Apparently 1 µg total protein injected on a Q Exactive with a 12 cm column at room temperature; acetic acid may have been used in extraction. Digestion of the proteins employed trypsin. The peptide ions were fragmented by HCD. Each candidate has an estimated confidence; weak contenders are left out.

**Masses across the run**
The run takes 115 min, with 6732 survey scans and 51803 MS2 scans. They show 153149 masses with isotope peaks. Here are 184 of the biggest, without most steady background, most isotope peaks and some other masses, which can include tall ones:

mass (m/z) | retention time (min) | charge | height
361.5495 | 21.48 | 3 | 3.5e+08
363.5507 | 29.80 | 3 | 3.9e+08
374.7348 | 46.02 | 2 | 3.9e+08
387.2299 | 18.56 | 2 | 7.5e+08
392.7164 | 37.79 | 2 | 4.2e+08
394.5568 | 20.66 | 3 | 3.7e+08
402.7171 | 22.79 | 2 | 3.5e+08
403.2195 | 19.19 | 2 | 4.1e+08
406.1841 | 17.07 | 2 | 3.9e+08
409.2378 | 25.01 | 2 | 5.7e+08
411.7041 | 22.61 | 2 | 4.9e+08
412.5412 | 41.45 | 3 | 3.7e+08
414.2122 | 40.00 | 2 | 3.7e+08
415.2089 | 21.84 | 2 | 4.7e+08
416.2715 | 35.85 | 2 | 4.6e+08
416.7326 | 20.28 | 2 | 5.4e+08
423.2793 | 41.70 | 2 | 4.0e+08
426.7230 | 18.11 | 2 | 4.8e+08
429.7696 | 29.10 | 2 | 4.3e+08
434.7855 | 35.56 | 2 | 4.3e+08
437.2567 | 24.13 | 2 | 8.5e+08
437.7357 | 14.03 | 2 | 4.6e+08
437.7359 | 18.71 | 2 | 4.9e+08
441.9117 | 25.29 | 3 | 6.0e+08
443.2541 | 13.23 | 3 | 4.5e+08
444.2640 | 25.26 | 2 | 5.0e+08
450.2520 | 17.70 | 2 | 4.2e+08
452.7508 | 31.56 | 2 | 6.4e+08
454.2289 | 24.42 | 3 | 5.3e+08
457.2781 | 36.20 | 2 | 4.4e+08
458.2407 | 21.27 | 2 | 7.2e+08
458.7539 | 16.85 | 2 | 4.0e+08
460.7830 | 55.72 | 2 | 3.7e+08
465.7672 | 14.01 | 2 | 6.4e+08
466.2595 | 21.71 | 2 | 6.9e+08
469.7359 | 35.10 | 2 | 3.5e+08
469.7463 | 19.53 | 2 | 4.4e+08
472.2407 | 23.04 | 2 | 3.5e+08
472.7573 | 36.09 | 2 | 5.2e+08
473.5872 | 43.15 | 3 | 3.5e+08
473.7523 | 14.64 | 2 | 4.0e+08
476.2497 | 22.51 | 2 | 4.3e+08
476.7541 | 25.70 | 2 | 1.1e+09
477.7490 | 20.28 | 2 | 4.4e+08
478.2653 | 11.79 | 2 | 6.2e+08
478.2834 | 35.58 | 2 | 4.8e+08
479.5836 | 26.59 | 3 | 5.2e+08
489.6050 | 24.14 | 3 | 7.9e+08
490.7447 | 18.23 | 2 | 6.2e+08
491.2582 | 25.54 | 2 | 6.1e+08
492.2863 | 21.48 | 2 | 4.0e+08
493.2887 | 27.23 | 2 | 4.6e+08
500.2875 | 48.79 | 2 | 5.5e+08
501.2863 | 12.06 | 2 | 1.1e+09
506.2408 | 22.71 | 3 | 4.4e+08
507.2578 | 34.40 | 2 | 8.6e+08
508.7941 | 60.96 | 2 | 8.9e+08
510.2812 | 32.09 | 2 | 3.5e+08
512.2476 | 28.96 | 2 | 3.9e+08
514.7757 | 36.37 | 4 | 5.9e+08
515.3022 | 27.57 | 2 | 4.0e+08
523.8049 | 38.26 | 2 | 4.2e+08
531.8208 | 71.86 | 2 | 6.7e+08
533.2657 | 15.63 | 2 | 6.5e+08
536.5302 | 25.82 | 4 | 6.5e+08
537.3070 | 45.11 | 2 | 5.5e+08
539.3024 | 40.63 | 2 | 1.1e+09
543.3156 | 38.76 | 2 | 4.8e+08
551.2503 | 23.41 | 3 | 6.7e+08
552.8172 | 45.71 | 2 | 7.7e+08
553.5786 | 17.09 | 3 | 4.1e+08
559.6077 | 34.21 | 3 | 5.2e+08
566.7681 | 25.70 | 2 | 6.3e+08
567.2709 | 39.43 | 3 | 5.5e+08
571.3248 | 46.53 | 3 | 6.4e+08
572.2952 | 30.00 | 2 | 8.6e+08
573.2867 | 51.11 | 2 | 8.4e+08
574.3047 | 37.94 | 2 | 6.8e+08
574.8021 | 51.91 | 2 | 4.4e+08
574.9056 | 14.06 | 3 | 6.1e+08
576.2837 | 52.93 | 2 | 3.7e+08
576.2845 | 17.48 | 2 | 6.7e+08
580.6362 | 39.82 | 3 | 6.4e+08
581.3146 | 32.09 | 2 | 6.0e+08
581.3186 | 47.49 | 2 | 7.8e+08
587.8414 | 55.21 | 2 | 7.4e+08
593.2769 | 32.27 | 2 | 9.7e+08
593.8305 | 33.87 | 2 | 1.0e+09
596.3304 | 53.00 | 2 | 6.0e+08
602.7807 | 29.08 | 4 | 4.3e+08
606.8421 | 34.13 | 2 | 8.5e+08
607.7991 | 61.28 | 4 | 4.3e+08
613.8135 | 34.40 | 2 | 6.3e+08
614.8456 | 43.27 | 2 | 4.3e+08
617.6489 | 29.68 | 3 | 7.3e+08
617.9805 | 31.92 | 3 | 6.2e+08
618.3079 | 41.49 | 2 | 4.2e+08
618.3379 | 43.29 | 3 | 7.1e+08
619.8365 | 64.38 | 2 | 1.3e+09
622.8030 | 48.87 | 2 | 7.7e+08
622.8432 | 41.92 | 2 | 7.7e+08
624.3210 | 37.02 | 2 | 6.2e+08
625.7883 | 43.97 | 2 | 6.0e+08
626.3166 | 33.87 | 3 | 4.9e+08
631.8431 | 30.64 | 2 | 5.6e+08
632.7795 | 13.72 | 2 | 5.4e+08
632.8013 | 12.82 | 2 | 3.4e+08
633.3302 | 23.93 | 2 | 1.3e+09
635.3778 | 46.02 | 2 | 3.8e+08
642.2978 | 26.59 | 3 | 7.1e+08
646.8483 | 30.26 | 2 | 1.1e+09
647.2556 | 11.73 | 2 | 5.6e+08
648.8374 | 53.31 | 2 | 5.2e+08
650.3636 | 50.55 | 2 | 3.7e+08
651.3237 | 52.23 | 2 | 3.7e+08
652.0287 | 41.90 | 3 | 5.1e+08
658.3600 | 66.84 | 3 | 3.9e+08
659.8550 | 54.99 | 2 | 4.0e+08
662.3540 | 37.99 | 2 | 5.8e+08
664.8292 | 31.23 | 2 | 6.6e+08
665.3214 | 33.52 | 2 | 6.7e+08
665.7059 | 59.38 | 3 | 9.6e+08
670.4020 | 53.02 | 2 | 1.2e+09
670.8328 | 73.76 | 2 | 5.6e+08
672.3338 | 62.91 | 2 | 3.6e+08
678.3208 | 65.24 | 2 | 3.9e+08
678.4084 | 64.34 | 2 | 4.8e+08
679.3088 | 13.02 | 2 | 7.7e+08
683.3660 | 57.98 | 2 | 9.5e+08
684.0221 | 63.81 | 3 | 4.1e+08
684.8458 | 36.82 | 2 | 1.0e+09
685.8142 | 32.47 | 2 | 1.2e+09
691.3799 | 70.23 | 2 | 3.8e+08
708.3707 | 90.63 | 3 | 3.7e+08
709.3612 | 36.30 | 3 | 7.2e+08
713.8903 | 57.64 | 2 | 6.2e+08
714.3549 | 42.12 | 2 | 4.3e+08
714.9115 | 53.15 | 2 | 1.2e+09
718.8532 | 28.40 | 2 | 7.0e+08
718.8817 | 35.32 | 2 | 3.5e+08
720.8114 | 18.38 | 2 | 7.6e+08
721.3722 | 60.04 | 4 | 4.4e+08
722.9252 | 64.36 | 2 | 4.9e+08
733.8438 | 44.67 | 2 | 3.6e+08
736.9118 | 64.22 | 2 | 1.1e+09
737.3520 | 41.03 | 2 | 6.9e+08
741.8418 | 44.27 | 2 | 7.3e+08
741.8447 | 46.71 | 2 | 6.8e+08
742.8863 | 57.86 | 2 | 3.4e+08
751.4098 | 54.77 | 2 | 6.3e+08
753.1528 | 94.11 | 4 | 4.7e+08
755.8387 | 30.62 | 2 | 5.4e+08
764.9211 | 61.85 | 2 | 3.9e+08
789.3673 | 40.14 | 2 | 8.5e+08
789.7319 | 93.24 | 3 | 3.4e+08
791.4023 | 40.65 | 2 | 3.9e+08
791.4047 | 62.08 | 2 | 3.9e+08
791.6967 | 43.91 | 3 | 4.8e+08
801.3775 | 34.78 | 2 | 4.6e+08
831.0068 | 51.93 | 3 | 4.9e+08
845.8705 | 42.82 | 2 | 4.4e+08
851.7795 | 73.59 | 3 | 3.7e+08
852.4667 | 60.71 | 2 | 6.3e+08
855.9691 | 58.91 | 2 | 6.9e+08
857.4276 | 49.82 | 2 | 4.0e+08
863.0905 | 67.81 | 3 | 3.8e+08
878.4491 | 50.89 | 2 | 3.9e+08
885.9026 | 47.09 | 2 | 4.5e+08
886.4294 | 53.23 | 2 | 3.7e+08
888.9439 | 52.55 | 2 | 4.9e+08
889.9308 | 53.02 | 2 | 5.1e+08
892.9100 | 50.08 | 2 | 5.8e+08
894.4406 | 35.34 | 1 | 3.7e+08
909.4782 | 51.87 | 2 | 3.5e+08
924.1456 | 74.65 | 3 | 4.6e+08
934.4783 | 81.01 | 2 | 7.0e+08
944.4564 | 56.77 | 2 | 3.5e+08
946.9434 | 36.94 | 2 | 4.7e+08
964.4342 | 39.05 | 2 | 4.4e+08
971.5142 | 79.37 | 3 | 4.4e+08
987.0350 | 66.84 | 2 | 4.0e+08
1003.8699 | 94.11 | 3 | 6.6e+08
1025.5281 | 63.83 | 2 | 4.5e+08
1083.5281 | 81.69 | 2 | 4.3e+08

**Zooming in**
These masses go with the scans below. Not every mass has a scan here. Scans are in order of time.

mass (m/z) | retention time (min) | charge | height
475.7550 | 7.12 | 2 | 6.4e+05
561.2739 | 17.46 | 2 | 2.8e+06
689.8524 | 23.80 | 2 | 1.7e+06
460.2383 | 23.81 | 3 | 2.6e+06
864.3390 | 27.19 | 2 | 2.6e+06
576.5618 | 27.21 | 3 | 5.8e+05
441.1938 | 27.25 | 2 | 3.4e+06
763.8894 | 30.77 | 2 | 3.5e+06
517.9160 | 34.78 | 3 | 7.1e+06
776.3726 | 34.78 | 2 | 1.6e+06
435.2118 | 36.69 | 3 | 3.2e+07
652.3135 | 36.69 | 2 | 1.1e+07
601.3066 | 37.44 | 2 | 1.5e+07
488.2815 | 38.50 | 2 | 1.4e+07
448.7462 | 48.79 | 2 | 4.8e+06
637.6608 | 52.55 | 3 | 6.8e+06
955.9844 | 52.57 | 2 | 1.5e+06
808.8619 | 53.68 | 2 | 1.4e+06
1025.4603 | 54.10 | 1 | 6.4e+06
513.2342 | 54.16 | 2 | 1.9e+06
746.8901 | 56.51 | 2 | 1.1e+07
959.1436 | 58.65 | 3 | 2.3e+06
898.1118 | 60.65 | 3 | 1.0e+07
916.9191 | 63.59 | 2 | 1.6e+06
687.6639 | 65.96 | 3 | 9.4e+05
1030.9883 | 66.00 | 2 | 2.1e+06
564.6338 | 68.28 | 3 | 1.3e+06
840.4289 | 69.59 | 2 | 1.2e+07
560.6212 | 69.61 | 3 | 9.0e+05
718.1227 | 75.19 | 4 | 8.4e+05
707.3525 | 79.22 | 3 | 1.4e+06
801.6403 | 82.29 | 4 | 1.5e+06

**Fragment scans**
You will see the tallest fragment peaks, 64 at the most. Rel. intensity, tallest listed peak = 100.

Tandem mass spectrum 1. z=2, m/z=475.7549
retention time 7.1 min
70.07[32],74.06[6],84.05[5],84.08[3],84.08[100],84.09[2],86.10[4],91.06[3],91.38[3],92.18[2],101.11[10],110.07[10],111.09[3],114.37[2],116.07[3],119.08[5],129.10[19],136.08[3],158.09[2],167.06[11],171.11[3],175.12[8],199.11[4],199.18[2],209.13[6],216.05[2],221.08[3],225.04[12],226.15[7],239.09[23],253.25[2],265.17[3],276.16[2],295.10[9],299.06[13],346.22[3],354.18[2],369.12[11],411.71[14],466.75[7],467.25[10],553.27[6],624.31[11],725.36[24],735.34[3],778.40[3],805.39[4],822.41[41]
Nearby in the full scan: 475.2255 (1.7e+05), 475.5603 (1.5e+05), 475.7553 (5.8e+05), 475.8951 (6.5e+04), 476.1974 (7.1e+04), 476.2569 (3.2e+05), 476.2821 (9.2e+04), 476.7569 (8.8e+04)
Peptide call: KPTATNYR
Confidence in the match: fairly high
Identified fragments:
mz,ion
70.07,Imm-P
74.06,Imm-T
84.08,Imm-K-NH3
101.11,a1
136.08,Imm-Y
158.09,y1-NH3
171.11,int PT-CO
175.12,y1
199.11,int PT
209.13,b2-NH3
226.15,b2
354.18,y6-H2O²⁺
411.71,y7²⁺
466.75,precursor-H2O²⁺
467.25,precursor-NH3²⁺
553.27,y4
624.31,y5
725.36,y6
805.39,y7-NH3
822.41,y7

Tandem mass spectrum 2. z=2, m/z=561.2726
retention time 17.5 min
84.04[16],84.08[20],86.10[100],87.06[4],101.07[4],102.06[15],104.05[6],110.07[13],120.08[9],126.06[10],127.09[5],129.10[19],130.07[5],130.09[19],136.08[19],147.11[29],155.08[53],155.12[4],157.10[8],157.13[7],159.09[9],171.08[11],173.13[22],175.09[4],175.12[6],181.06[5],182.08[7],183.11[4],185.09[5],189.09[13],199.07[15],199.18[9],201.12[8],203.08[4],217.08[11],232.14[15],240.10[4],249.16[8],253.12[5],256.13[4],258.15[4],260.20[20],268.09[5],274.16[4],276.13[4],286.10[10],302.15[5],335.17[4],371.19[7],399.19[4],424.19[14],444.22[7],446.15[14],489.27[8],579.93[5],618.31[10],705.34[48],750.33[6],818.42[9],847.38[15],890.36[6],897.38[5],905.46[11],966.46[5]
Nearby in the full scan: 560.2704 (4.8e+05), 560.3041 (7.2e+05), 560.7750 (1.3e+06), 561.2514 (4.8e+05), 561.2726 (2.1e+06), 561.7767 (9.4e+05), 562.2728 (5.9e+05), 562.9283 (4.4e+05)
Peptide call: ESSLSENDIK
Confidence in the match: high
Identified fragments:
mz,ion
84.04,Imm-E-H2O
84.08,Imm-K-NH3
86.10,Imm-L/I
87.06,Imm-N
102.06,a1
129.10,y1-H2O
130.09,y1-NH3
147.11,y1
173.13,int SL-CO
183.11,int SL-H2O
189.09,a2
199.07,b2-H2O
201.12,int SL
217.08,b2
260.20,y2
286.10,b3-H2O
399.19,b4-H2O
444.22,y8-H2O²⁺
446.15,int SEND
489.27,y4
618.31,y5
705.34,y6
818.42,y7
905.46,y8

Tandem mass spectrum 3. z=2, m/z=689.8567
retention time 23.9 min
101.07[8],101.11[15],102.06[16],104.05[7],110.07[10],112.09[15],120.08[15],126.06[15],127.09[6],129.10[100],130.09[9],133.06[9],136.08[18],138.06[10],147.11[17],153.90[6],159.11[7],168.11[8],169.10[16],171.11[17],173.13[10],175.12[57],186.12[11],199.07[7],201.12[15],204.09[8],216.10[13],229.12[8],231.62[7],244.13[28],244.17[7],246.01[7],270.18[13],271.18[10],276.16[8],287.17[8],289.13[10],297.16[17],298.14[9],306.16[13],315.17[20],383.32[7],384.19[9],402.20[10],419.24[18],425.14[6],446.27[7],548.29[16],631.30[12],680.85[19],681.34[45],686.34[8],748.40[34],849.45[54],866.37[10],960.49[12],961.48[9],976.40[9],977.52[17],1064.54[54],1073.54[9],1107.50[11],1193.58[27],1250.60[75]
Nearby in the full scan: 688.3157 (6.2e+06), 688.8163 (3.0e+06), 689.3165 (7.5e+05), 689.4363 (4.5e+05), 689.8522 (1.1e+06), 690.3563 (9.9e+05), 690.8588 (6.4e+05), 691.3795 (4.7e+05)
Peptide call: KGESQTSLEIMR
Confidence in the match: high
Identified fragments:
mz,ion
101.07,Imm-Q
101.11,a1
102.06,Imm-E
104.05,Imm-M
112.09,Imm-R-NH3
168.11,b2-H2O
169.10,b2-NH3
173.13,int SL-CO
175.12,y1
186.12,b2
201.12,int SL
216.10,int SQ
287.17,a3
289.13,y2-NH3
297.16,b3-H2O
298.14,b3-NH3
306.16,y2
315.17,b3
384.19,b4-H2O
402.20,b4
419.24,y3
548.29,y4
631.30,b6
680.85,precursor-H2O²⁺
681.34,precursor-NH3²⁺
748.40,y6
849.45,y7
960.49,y8-NH3
1064.54,y9
1073.54,b10
1193.58,y10
1250.60,y11

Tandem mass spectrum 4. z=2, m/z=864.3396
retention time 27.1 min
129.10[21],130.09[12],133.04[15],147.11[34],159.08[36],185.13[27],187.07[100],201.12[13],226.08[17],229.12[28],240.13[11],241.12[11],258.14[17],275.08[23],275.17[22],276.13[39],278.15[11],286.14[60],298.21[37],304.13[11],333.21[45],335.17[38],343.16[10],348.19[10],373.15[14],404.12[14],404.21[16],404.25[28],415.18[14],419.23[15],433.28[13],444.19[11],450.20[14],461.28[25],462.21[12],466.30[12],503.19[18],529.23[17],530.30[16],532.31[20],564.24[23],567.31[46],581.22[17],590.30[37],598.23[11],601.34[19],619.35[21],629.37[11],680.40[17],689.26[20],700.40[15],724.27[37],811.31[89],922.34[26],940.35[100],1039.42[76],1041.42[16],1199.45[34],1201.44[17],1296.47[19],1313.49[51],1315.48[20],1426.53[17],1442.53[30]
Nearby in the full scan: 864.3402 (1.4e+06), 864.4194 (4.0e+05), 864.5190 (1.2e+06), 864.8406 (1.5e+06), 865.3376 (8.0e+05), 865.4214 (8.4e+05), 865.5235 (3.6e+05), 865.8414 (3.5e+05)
Peptide call: DAVENC[Carbamidomethyl]VESC[Carbamidomethyl]NDGMK
Confidence in the match: high
Identified fragments:
mz,ion
129.10,y1-H2O
130.09,y1-NH3
133.04,Imm-C(cam)
147.11,y1
159.08,a2
187.07,b2
201.12,int VE-CO
229.12,int VE
258.14,a3
275.08,int NC[Carbamidomethyl]
278.15,y2
286.14,b3
335.17,y3
343.16,int VEN
404.12,int ENC[Carbamidomethyl]
415.18,b4
450.20,y4
503.19,int VENC[Carbamidomethyl]
529.23,b5
564.24,y5
689.26,b6
724.27,y6
811.31,y7
922.34,y8-H2O
940.35,y8
1039.42,y9
1199.45,y10
1296.47,y11-NH3
1313.49,y11
1442.53,y12

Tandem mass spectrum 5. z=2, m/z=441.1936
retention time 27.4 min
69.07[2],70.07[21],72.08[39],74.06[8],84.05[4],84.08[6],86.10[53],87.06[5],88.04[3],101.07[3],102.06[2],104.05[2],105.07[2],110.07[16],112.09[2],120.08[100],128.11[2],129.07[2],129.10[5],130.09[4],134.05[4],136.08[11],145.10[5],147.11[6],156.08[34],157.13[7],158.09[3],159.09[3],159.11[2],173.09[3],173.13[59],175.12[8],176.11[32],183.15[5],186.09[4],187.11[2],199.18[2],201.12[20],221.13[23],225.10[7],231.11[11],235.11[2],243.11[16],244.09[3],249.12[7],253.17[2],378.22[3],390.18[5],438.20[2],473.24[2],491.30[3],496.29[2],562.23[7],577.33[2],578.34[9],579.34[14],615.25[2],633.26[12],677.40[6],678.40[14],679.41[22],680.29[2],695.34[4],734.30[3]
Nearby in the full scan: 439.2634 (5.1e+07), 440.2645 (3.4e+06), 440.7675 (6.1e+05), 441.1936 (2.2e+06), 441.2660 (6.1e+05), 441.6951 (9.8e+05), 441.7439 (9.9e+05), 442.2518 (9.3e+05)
Peptide call: FTAGDFSH
Confidence in the match: high
Identified fragments:
mz,ion
74.06,Imm-T
88.04,Imm-D
110.07,Imm-H
120.08,Imm-F
156.08,y1
221.13,a2
225.10,y2-H2O
231.11,b2-H2O
243.11,y2
249.12,b2
390.18,y3
562.23,y5
615.25,y6-H2O
633.26,y6
734.30,y7

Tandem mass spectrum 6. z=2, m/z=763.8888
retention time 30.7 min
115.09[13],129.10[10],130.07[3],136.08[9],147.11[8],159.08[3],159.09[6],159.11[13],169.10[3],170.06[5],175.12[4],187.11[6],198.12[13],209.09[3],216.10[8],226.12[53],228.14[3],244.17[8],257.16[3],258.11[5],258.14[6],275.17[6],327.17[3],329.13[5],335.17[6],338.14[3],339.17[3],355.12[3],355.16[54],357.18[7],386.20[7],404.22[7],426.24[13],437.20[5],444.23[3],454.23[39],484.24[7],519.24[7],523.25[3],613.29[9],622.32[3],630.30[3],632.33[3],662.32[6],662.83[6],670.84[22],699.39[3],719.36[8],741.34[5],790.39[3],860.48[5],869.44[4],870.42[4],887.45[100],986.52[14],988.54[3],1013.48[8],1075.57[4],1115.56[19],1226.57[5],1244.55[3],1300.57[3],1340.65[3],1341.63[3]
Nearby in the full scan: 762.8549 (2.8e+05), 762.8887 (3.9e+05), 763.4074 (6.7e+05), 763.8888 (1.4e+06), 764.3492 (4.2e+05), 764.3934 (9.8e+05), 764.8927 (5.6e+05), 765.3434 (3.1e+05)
Peptide call: no confident match

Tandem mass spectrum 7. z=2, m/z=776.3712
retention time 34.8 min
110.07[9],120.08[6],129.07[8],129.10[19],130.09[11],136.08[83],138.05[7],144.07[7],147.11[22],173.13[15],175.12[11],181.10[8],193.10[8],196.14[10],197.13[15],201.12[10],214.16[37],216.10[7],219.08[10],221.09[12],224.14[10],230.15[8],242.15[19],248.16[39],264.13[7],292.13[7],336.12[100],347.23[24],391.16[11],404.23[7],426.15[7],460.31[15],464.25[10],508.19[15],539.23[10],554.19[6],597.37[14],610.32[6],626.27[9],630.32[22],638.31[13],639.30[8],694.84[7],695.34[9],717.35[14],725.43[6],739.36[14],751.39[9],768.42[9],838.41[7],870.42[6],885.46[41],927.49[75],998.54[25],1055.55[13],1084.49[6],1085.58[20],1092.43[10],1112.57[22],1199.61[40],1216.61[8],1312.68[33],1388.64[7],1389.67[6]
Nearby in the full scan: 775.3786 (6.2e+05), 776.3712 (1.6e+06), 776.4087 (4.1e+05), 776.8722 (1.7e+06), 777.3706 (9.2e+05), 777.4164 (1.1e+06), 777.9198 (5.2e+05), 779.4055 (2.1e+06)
Peptide call: YGDMSIC[Carbamidomethyl]QHLVTK
Confidence in the match: high
Identified fragments:
mz,ion
110.07,Imm-H
129.10,y1-H2O
130.09,y1-NH3
136.08,Imm-Y
147.11,y1
173.13,int SI-CO
193.10,a2
201.12,int SI
219.08,int MS
221.09,b2
230.15,y2-H2O
248.16,y2
336.12,b3
347.23,y3
426.15,int C[Carbamidomethyl]QH
460.31,y4
554.19,b5
597.37,y5
694.84,y12²⁺
695.34,y12²⁺ isotope
725.43,y6
885.46,y7
998.54,y8
1085.58,y9
1092.43,b9
1199.61,y10-NH3
1216.61,y10

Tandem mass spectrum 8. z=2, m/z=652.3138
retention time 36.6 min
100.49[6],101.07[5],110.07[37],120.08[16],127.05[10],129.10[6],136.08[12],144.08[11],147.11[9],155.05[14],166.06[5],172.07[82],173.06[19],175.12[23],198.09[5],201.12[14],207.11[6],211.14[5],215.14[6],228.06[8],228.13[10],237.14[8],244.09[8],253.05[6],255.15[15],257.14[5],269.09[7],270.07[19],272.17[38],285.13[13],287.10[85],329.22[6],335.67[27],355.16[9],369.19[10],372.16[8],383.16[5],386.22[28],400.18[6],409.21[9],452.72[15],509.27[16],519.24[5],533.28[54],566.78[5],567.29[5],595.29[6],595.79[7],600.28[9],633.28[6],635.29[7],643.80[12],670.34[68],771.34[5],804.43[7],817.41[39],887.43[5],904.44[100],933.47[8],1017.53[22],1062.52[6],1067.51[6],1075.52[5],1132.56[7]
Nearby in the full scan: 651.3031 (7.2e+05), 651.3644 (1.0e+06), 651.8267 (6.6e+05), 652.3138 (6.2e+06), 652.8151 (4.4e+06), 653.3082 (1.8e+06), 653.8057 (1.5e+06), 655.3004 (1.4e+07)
Peptide call: NGDISFHFNPR
Confidence in the match: high
Identified fragments:
mz,ion
110.07,Imm-H
120.08,Imm-F
144.08,a2
155.05,b2-NH3
172.07,b2
173.06,int GD
175.12,y1
201.12,int IS
255.15,y2-NH3
257.14,int FH-CO
269.09,b3-H2O
270.07,b3-NH3
272.17,y2
285.13,int FH
287.10,b3
335.67,y5²⁺
369.19,y3-NH3
383.16,b4-NH3
386.22,y3
400.18,b4
409.21,y6²⁺
452.72,y7²⁺
509.27,y8²⁺
519.24,int SFHF
533.28,y4
566.78,y9²⁺
567.29,y9²⁺ isotope
595.29,y10²⁺
595.79,y10²⁺ isotope
643.80,precursor-NH3²⁺
670.34,y5
771.34,b7
817.41,y6
904.44,y7
1017.53,y8
1132.56,y9

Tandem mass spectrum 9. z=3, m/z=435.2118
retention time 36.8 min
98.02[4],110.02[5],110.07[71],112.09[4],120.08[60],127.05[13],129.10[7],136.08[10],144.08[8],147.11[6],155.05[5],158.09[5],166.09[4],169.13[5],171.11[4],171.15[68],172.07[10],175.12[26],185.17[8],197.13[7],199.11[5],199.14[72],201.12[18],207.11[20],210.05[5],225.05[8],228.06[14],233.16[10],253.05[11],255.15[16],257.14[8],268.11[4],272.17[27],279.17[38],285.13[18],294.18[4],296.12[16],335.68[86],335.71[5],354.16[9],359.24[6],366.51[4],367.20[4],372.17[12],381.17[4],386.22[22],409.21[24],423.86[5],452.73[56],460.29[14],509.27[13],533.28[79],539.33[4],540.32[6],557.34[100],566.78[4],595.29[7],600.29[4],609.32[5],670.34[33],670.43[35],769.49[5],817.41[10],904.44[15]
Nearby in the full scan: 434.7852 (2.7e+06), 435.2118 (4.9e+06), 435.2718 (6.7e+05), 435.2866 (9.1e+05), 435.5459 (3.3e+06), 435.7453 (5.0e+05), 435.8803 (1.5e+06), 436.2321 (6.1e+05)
Same neutral mass as scan 8, at another charge and at about the same time. Recurring here: scan 8's y5²⁺, y6, y6²⁺, y7, y7²⁺, y8²⁺, y9²⁺ and y10²⁺.
Peptide call: NGDISFHFNPR
Confidence in the match: high
Identified fragments:
mz,ion
110.07,Imm-H
112.09,Imm-R-NH3
120.08,Imm-F
144.08,a2
155.05,b2-NH3
158.09,y1-NH3
172.07,b2
175.12,y1
201.12,int IS
255.15,y2-NH3
257.14,int FH-CO
272.17,y2
285.13,int FH
335.68,y5²⁺
354.16,int SFH-H2O
372.17,int SFH
386.22,y3
409.21,y6²⁺
452.73,y7²⁺
509.27,y8²⁺
533.28,y4
566.78,y9²⁺
595.29,y10²⁺
670.34,y5
817.41,y6
904.44,y7
Likely also present: VVLPTIAR (2+), giving b2 199.14, y3 359.24, y4 460.29, y5 557.34, y6 670.43, y7 769.49

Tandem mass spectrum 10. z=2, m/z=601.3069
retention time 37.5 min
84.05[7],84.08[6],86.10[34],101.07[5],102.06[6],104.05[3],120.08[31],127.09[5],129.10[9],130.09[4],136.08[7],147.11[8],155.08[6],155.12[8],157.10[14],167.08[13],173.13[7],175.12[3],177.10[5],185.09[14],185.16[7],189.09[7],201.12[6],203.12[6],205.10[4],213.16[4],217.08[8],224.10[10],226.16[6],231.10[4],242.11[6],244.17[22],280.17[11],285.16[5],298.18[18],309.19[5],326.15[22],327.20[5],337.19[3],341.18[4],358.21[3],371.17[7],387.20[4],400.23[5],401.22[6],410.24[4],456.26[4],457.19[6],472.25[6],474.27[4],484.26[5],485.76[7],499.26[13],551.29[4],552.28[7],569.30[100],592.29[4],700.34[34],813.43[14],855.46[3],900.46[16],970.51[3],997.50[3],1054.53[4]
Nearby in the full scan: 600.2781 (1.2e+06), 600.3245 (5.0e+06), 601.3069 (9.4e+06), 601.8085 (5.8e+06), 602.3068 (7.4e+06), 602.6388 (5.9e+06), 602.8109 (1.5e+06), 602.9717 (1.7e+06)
Peptide call: FGPSLMPGGNPK
Confidence in the match: high
Identified fragments:
mz,ion
84.08,Imm-K-NH3
86.10,Imm-L/I
104.05,Imm-M
120.08,Imm-F
127.09,int GP-CO
129.10,y1-H2O
130.09,y1-NH3
147.11,y1
155.08,int GP
157.10,int PS-CO
167.08,int PS-H2O
173.13,int SL-CO
177.10,a2
185.09,int PS
201.12,int SL
205.10,b2
224.10,int GPS-H2O
226.16,y2-H2O
242.11,int GPS
244.17,y2
280.17,int PSL-H2O
285.16,y6²⁺
298.18,int PSL
326.15,int PGGN
341.18,y3-NH3
358.21,y3
371.17,b4-H2O
472.25,y5
484.26,b5-H2O
499.26,y10²⁺
552.28,y6-NH3
569.30,y6
700.34,y7
813.43,y8
900.46,y9
1054.53,y11

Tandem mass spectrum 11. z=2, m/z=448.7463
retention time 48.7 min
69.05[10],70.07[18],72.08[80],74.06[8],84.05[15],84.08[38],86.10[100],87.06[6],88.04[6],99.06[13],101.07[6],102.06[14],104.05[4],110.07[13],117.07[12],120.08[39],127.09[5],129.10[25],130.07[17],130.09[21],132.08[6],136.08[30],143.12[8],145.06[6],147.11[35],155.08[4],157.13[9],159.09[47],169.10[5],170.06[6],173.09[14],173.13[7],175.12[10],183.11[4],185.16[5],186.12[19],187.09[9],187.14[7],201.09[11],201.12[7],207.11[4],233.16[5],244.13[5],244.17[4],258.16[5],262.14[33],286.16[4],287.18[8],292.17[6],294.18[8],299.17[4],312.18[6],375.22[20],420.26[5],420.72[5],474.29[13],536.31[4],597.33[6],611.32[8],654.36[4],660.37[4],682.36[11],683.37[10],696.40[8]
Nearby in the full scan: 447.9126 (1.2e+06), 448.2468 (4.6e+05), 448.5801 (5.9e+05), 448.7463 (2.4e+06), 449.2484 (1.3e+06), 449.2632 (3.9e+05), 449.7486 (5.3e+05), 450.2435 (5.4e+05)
Peptide call: no confident match

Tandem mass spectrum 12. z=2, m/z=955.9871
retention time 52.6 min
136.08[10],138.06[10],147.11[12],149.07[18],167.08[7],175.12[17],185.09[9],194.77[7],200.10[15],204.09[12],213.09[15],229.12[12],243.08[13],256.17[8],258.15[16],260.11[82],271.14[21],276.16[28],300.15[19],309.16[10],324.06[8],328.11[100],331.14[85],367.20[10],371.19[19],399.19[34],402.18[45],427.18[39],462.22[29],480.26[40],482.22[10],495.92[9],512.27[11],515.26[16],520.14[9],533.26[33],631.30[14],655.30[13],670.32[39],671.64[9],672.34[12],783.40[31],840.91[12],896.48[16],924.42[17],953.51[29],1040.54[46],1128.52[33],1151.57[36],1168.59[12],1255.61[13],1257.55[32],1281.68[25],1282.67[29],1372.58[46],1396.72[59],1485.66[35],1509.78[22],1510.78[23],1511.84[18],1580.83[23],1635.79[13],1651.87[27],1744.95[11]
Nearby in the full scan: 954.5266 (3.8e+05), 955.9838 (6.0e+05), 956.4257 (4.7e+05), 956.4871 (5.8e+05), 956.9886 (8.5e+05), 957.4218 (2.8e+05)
Peptide call: MQAALDLQSGILHAADEK
Confidence in the match: high
Identified fragments:
mz,ion
147.11,y1
200.10,int QA
229.12,int LD
243.08,b2-NH3
256.17,int AAL
258.15,y2-H2O
260.11,b2
271.14,int QAA
276.16,y2
300.15,int ALD
331.14,b3
371.19,int AALD
402.18,b4
462.22,y4
512.27,y10-NH3²⁺
515.26,b5
533.26,y5
670.32,y6
783.40,y7
896.48,y8
953.51,y9
1040.54,y10
1151.57,y11-NH3
1168.59,y11
1281.68,y12
1396.72,y13
1509.78,y14
1510.78,y14 isotope
1580.83,y15
1635.79,b16
1651.87,y16

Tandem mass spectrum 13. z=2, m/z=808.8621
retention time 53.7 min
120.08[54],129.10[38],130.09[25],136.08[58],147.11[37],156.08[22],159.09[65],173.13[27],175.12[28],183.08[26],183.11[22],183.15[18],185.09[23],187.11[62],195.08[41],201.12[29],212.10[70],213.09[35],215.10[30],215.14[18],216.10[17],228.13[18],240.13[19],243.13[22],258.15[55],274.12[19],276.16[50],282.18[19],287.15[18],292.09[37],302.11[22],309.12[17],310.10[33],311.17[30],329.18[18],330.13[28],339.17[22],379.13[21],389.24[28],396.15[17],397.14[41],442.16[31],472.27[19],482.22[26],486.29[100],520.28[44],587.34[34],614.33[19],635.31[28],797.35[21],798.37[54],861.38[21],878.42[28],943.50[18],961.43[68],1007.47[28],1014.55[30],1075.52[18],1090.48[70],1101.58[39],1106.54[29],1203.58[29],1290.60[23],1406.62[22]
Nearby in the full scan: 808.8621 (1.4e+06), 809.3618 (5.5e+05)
Peptide call: NPDSLEYYDMLEK
Confidence in the match: high
Identified fragments:
mz,ion
129.10,y1-H2O
130.09,y1-NH3
136.08,Imm-Y
147.11,y1
195.08,b2-NH3
212.10,b2
258.15,y2-H2O
276.16,y2
309.12,b3-H2O
310.10,b3-NH3
389.24,y3
396.15,b4-H2O
397.14,b4-NH3
442.16,int YYD
520.28,y4
635.31,y5
798.37,y6
961.43,y7
1090.48,y8
1290.60,y10
Likely also present: DVDWSAENLTPIEK (2+), giving b2 215.10, b3 330.13, y4 486.29, y5 587.34, y9 1014.55, y10 1101.58

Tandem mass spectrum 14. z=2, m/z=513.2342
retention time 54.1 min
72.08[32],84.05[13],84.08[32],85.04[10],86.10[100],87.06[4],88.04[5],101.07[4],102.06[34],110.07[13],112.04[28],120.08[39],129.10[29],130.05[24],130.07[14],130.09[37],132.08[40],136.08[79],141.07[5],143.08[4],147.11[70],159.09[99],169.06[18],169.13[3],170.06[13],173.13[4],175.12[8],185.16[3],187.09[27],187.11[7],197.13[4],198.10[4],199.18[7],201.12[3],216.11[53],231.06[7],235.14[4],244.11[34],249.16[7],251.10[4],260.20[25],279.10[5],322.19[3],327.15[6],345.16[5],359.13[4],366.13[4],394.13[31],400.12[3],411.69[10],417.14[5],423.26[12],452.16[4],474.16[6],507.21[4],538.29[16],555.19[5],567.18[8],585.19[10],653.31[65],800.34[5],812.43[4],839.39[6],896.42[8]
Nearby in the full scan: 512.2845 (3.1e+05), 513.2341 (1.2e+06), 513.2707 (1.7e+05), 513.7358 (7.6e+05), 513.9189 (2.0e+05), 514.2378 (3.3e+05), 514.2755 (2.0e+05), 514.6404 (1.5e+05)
Peptide call: [Acetyl]-SGWDDYIK
Confidence in the match: high
Identified fragments:
mz,ion
84.08,Imm-K-NH3
86.10,Imm-L/I
88.04,Imm-D
102.06,a1
129.10,y1-H2O
130.05,b1
130.09,y1-NH3
136.08,Imm-Y
147.11,y1
159.09,Imm-W
169.06,b2-H2O
216.11,int GW-CO
231.06,int DD
244.11,int GW
251.10,int DY-CO
260.20,y2
279.10,int DY
345.16,a3
359.13,int GWD
394.13,int DDY
411.69,y6-NH3²⁺
417.14,int WDD
423.26,y3
474.16,int GWDD
507.21,int DDYI
538.29,y4
585.19,b5-H2O
653.31,y5
839.39,y6
896.42,y7

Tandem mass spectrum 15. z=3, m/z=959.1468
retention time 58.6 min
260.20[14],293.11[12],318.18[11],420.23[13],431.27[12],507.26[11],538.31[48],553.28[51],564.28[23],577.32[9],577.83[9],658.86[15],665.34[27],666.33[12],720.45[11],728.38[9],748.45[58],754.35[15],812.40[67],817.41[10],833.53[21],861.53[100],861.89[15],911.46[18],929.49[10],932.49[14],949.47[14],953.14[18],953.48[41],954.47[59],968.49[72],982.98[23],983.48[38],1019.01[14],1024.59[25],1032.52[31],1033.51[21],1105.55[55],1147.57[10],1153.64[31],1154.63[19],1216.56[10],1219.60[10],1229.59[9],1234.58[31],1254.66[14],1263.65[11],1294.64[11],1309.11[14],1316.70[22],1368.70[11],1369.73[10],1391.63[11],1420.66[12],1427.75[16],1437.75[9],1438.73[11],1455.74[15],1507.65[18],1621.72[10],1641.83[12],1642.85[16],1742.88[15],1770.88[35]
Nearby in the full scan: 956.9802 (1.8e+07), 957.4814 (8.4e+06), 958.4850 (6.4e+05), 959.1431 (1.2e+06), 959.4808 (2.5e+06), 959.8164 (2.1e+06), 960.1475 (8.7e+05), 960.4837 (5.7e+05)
Peptide call: RPQGVPLIYETNSWEHGVFTGSC[Carbamidomethyl]LK
Confidence in the match: high
Identified fragments:
mz,ion
260.20,y2
293.11,int YE
318.18,b6²⁺
420.23,y3
431.27,b8²⁺
507.26,y4
538.31,b5
553.28,y10²⁺
564.28,y5
577.32,b10²⁺
577.83,b10²⁺ isotope
665.34,y6
720.45,a7
728.38,b13²⁺
748.45,b7
754.35,y13²⁺
812.40,y7
833.53,a8
861.53,b8
861.89,y15²⁺
911.46,y8
953.14,precursor-H2O³⁺
953.48,precursor-H2O³⁺ isotope
954.47,b16²⁺
968.49,y9
982.98,b17²⁺
983.48,b17²⁺ isotope
1024.59,b9
1032.52,b18²⁺
1105.55,y10
1147.57,b20-H2O²⁺
1153.64,b10
1216.56,y11-H2O
1219.60,b22-H2O²⁺
1234.58,y11
1420.66,y12
1427.75,a13
1437.75,b13-H2O
1438.73,b13-NH3
1455.74,b13
1621.72,y14
1641.83,b14
1742.88,a15
1770.88,b15

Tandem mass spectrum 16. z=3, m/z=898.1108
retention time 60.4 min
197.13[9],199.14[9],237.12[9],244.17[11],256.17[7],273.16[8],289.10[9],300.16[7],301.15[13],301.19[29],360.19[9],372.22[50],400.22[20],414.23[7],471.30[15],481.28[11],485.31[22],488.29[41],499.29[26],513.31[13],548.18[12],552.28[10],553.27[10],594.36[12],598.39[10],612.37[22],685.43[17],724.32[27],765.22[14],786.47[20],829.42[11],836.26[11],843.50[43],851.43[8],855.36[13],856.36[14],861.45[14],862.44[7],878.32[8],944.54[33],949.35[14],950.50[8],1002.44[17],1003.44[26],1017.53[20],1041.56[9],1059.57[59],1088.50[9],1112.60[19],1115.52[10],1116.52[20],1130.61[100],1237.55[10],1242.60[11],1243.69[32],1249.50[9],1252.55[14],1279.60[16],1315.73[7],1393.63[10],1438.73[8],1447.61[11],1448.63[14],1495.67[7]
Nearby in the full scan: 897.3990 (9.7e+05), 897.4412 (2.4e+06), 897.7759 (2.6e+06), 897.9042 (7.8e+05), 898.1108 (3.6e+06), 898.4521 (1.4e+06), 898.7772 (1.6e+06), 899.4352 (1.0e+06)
Peptide call: MTGGSSGGEGALLGSGGSVIGVGSDIGGSIR
Confidence in the match: low
Identified fragments:
mz,ion
861.45,y9
1017.53,y11
1112.60,y12-H2O
1130.61,y12

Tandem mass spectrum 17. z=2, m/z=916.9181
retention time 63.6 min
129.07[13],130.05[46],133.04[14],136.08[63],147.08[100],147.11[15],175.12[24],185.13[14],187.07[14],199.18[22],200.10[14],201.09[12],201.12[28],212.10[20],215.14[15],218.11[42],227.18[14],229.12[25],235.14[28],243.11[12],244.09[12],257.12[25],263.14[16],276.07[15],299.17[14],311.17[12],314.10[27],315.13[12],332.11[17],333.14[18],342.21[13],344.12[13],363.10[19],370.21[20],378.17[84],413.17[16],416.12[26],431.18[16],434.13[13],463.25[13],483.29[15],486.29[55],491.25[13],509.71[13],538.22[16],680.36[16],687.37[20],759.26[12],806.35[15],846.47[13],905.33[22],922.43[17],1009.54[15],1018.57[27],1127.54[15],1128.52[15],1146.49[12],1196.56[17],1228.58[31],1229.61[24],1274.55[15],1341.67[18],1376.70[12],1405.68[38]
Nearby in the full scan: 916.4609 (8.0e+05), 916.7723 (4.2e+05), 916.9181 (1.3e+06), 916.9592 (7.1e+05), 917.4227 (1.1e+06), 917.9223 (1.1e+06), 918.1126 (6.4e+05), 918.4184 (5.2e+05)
Peptide call: C[Carbamidomethyl]DSALDDAGLGAQLIDAQ
Confidence in the match: high
Identified fragments:
mz,ion
129.07,y1-H2O
130.05,y1-NH3
133.04,a1
147.08,y1
200.10,y2-H2O
201.09,y2-NH3
218.11,y2
244.09,int DAG
257.12,int GAQ
276.07,b2
299.17,int AGLG
315.13,y3-H2O
333.14,y3
363.10,b3
370.21,int LGAQ
416.12,b4-H2O
434.13,b4
687.37,y6
759.26,b7-H2O
905.33,b9

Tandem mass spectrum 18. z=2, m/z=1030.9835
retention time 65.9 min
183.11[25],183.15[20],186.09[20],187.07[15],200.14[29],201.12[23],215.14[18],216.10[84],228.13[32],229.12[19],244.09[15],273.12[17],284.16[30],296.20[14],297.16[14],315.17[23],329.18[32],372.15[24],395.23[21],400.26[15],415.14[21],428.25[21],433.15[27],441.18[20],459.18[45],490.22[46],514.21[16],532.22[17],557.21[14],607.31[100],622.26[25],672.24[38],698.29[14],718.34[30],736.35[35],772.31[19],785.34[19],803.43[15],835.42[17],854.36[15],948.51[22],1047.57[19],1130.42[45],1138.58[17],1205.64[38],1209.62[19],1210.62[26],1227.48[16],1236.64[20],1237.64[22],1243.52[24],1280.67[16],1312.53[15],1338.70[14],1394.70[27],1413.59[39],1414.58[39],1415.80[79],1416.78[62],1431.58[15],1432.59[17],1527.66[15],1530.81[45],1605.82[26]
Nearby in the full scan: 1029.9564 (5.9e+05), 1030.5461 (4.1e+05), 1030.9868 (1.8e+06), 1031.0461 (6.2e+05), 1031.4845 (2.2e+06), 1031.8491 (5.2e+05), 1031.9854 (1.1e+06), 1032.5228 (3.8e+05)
Peptide call: ADGQSPSENEDISTIVTNIA
Confidence in the match: fairly high
Identified fragments:
mz,ion
187.07,b2
216.10,a3
244.09,b3
273.12,int GQS
297.16,int VTN-H2O
315.17,int VTN
329.18,int TNI
372.15,b4
428.25,int IVTN
441.18,b5-H2O
459.18,b5
772.31,b8
1130.42,b11
1243.52,b12
1312.53,b13-H2O
1413.59,b14-H2O
1414.58,b14-NH3
1431.58,b14
1432.59,b14 isotope
1527.66,b15-NH3

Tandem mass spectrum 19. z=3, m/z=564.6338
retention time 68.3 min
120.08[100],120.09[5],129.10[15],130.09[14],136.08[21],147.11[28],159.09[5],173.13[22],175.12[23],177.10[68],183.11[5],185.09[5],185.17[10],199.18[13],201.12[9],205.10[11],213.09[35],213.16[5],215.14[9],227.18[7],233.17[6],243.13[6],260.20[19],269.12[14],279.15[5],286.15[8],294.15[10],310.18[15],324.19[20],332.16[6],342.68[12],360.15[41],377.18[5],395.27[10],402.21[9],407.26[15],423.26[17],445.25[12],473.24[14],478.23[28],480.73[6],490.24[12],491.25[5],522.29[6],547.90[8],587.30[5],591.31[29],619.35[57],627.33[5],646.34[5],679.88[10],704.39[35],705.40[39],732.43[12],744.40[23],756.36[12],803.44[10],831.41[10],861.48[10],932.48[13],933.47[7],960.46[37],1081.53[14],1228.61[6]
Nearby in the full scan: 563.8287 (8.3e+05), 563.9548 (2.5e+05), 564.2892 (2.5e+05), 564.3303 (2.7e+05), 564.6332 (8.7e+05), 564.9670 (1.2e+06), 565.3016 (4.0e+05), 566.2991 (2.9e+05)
Peptide call: GFERPPFELPDFIK
Confidence in the match: high
Identified fragments:
mz,ion
120.08,Imm-F
129.10,y1-H2O
130.09,y1-NH3
147.11,y1
177.10,a2
185.09,int PD-CO
205.10,b2
213.09,int PD
215.14,int EL-CO
243.13,int EL
260.20,y2
286.15,int ER
294.15,b5²⁺
310.18,y5²⁺
342.68,b6²⁺
360.15,int PDF
407.26,y3
473.24,int LPDF
480.73,b8²⁺
490.24,b4
522.29,y4
587.30,b5
619.35,y5
679.88,y11²⁺
732.43,y6
744.40,y12²⁺
831.41,b7
861.48,y7
960.46,b8

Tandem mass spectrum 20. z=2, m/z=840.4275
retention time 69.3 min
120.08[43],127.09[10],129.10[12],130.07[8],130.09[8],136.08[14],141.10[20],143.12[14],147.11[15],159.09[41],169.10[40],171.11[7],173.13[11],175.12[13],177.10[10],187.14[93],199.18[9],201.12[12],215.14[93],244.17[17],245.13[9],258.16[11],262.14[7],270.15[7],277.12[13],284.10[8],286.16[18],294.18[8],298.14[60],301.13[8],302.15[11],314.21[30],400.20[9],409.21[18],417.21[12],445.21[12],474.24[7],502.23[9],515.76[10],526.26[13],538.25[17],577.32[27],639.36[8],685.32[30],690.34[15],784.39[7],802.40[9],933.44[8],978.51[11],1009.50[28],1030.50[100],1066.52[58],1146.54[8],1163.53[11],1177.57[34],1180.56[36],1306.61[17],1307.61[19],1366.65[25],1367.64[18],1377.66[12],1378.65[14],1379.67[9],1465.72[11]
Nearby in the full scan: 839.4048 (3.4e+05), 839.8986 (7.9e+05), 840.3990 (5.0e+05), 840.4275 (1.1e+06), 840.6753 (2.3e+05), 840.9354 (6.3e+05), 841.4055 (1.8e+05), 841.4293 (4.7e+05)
Peptide call: TIVWNGPAGVFEFDK
Confidence in the match: high
Identified fragments:
mz,ion
120.08,Imm-F
129.10,y1-H2O
130.09,y1-NH3
141.10,int PA-CO
147.11,y1
159.09,Imm-W
169.10,int PA
187.14,a2
215.14,b2
258.16,int VW-CO
262.14,y2
277.12,int FE
286.16,int VW
301.13,int WN
314.21,b3
400.20,int VWN
409.21,y3
538.25,y4
685.32,y5
784.39,y6
978.51,b10-NH3
1009.50,y9
1066.52,y10
1163.53,y11-NH3
1180.56,y11
1366.65,y12
1465.72,y13
Likely also present: GFPAEFPMYLSYTR (2+), giving y1 175.12, b3 302.15, b5 502.23, y4 526.26, y6 802.40, y8 1030.50, y9 1177.57, y10 1306.61, y11 1377.66

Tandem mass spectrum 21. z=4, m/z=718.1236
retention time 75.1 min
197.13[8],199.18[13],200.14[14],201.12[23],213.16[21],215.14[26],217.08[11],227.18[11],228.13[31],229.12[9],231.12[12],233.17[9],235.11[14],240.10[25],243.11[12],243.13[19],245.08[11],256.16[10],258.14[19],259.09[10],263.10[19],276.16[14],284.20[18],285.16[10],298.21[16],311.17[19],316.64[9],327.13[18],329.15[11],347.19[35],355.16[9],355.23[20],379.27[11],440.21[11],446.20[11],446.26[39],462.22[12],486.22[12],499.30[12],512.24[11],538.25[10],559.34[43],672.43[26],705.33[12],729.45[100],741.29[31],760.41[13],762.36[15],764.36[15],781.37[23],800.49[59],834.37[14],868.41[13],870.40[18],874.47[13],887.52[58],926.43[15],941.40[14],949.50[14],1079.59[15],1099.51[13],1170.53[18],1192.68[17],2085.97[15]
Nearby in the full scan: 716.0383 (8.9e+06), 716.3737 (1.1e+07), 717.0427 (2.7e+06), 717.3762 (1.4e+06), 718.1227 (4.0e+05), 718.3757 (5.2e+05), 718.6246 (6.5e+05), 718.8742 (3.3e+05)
Peptide call: ALLNGATDEELEQHFSNISAGLLVAEK
Confidence in the match: fairly high
Identified fragments:
mz,ion
243.11,int NGA
258.14,y2-H2O
276.16,y2
284.20,int GLL
285.16,int LNG
298.21,b3
347.19,y3
355.23,int AGLL
446.26,y4
559.34,y5
672.43,y6
729.45,y7
800.49,y8
868.41,b9-NH3
887.52,y9
926.43,b17-H2O²⁺
1099.51,b21²⁺

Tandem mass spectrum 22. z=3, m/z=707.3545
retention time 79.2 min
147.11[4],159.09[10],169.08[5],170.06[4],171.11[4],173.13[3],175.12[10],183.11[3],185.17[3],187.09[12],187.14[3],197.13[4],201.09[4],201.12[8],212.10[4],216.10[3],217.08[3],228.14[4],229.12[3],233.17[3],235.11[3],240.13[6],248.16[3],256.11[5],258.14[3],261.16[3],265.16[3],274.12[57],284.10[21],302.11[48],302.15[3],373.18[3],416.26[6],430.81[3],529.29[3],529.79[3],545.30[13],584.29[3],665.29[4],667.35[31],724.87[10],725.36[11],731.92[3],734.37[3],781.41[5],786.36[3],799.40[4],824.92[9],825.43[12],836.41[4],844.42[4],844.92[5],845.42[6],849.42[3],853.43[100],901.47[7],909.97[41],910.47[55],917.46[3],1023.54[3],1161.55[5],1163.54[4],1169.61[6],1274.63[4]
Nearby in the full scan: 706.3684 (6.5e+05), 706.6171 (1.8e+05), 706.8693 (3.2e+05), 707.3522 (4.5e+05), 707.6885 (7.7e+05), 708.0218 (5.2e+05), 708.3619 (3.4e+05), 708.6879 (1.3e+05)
Peptide call: DWIGSLDFEQLRDELQR
Confidence in the match: high
Identified fragments:
mz,ion
159.09,Imm-W
171.11,int IG
173.13,int SL-CO
175.12,y1
183.11,int SL-H2O
201.12,int SL
229.12,int LD
240.13,int IGS-H2O
258.14,int IGS
274.12,a2
284.10,b2-H2O
302.11,b2
416.26,y3
529.29,y8²⁺
545.30,y4
667.35,y10²⁺
724.87,y11²⁺
781.41,y12²⁺
799.40,y6-NH3
824.92,y13²⁺
844.42,y14-H2O²⁺
844.92,y14-NH3²⁺
845.42,y14-NH3²⁺ isotope
853.43,y14²⁺
901.47,y15-NH3²⁺
909.97,y15²⁺
910.47,y15²⁺ isotope

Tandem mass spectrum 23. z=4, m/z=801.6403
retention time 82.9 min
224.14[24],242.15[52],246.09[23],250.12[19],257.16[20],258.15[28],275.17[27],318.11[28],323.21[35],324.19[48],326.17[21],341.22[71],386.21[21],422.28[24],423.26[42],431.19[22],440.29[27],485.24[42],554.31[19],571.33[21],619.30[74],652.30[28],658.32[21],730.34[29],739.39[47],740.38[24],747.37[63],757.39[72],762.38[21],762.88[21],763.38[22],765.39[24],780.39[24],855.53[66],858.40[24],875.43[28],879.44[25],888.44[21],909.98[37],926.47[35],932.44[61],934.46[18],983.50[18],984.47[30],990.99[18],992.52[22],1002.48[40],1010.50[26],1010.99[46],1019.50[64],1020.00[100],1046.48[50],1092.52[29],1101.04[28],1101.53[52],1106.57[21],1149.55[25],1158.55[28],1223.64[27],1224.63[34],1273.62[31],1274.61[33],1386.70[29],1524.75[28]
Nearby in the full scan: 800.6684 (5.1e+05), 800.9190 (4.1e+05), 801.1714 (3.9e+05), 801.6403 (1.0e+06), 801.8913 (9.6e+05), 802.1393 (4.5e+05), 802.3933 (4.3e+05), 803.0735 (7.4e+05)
Peptide call: no reliable match

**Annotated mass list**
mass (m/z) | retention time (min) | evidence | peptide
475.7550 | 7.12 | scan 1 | KPTATNYR
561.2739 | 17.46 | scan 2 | ESSLSENDIK
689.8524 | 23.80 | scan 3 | KGESQTSLEIMR
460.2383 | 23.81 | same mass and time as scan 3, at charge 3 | KGESQTSLEIMR
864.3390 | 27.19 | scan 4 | DAVENC[Carbamidomethyl]VESC[Carbamidomethyl]NDGMK
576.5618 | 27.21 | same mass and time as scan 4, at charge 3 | DAVENC[Carbamidomethyl]VESC[Carbamidomethyl]NDGMK
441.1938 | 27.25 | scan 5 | FTAGDFSH
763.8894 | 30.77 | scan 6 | unknown
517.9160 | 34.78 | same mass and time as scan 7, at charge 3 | YGDMSIC[Carbamidomethyl]QHLVTK
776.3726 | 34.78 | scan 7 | YGDMSIC[Carbamidomethyl]QHLVTK
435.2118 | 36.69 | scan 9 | NGDISFHFNPR
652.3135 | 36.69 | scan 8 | NGDISFHFNPR
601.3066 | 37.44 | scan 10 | FGPSLMPGGNPK
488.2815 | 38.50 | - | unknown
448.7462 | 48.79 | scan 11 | unknown
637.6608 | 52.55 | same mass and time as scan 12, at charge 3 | MQAALDLQSGILHAADEK
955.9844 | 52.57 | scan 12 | MQAALDLQSGILHAADEK
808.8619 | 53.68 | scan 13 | NPDSLEYYDMLEK
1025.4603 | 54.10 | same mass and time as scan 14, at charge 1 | [Acetyl]-SGWDDYIK
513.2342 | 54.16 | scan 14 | [Acetyl]-SGWDDYIK
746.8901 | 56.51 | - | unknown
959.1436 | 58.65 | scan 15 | RPQGVPLIYETNSWEHGVFTGSC[Carbamidomethyl]LK
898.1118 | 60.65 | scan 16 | MTGGSSGGEGALLGSGGSVIGVGSDIGGSIR (uncertain)
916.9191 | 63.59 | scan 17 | C[Carbamidomethyl]DSALDDAGLGAQLIDAQ
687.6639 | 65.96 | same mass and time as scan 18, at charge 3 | ADGQSPSENEDISTIVTNIA
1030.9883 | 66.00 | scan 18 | ADGQSPSENEDISTIVTNIA
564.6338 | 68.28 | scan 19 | GFERPPFELPDFIK
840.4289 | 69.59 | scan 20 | TIVWNGPAGVFEFDK
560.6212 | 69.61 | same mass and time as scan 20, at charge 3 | TIVWNGPAGVFEFDK
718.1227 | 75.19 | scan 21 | ALLNGATDEELEQHFSNISAGLLVAEK
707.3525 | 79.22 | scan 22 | DWIGSLDFEQLRDELQR
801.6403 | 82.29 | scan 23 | unknown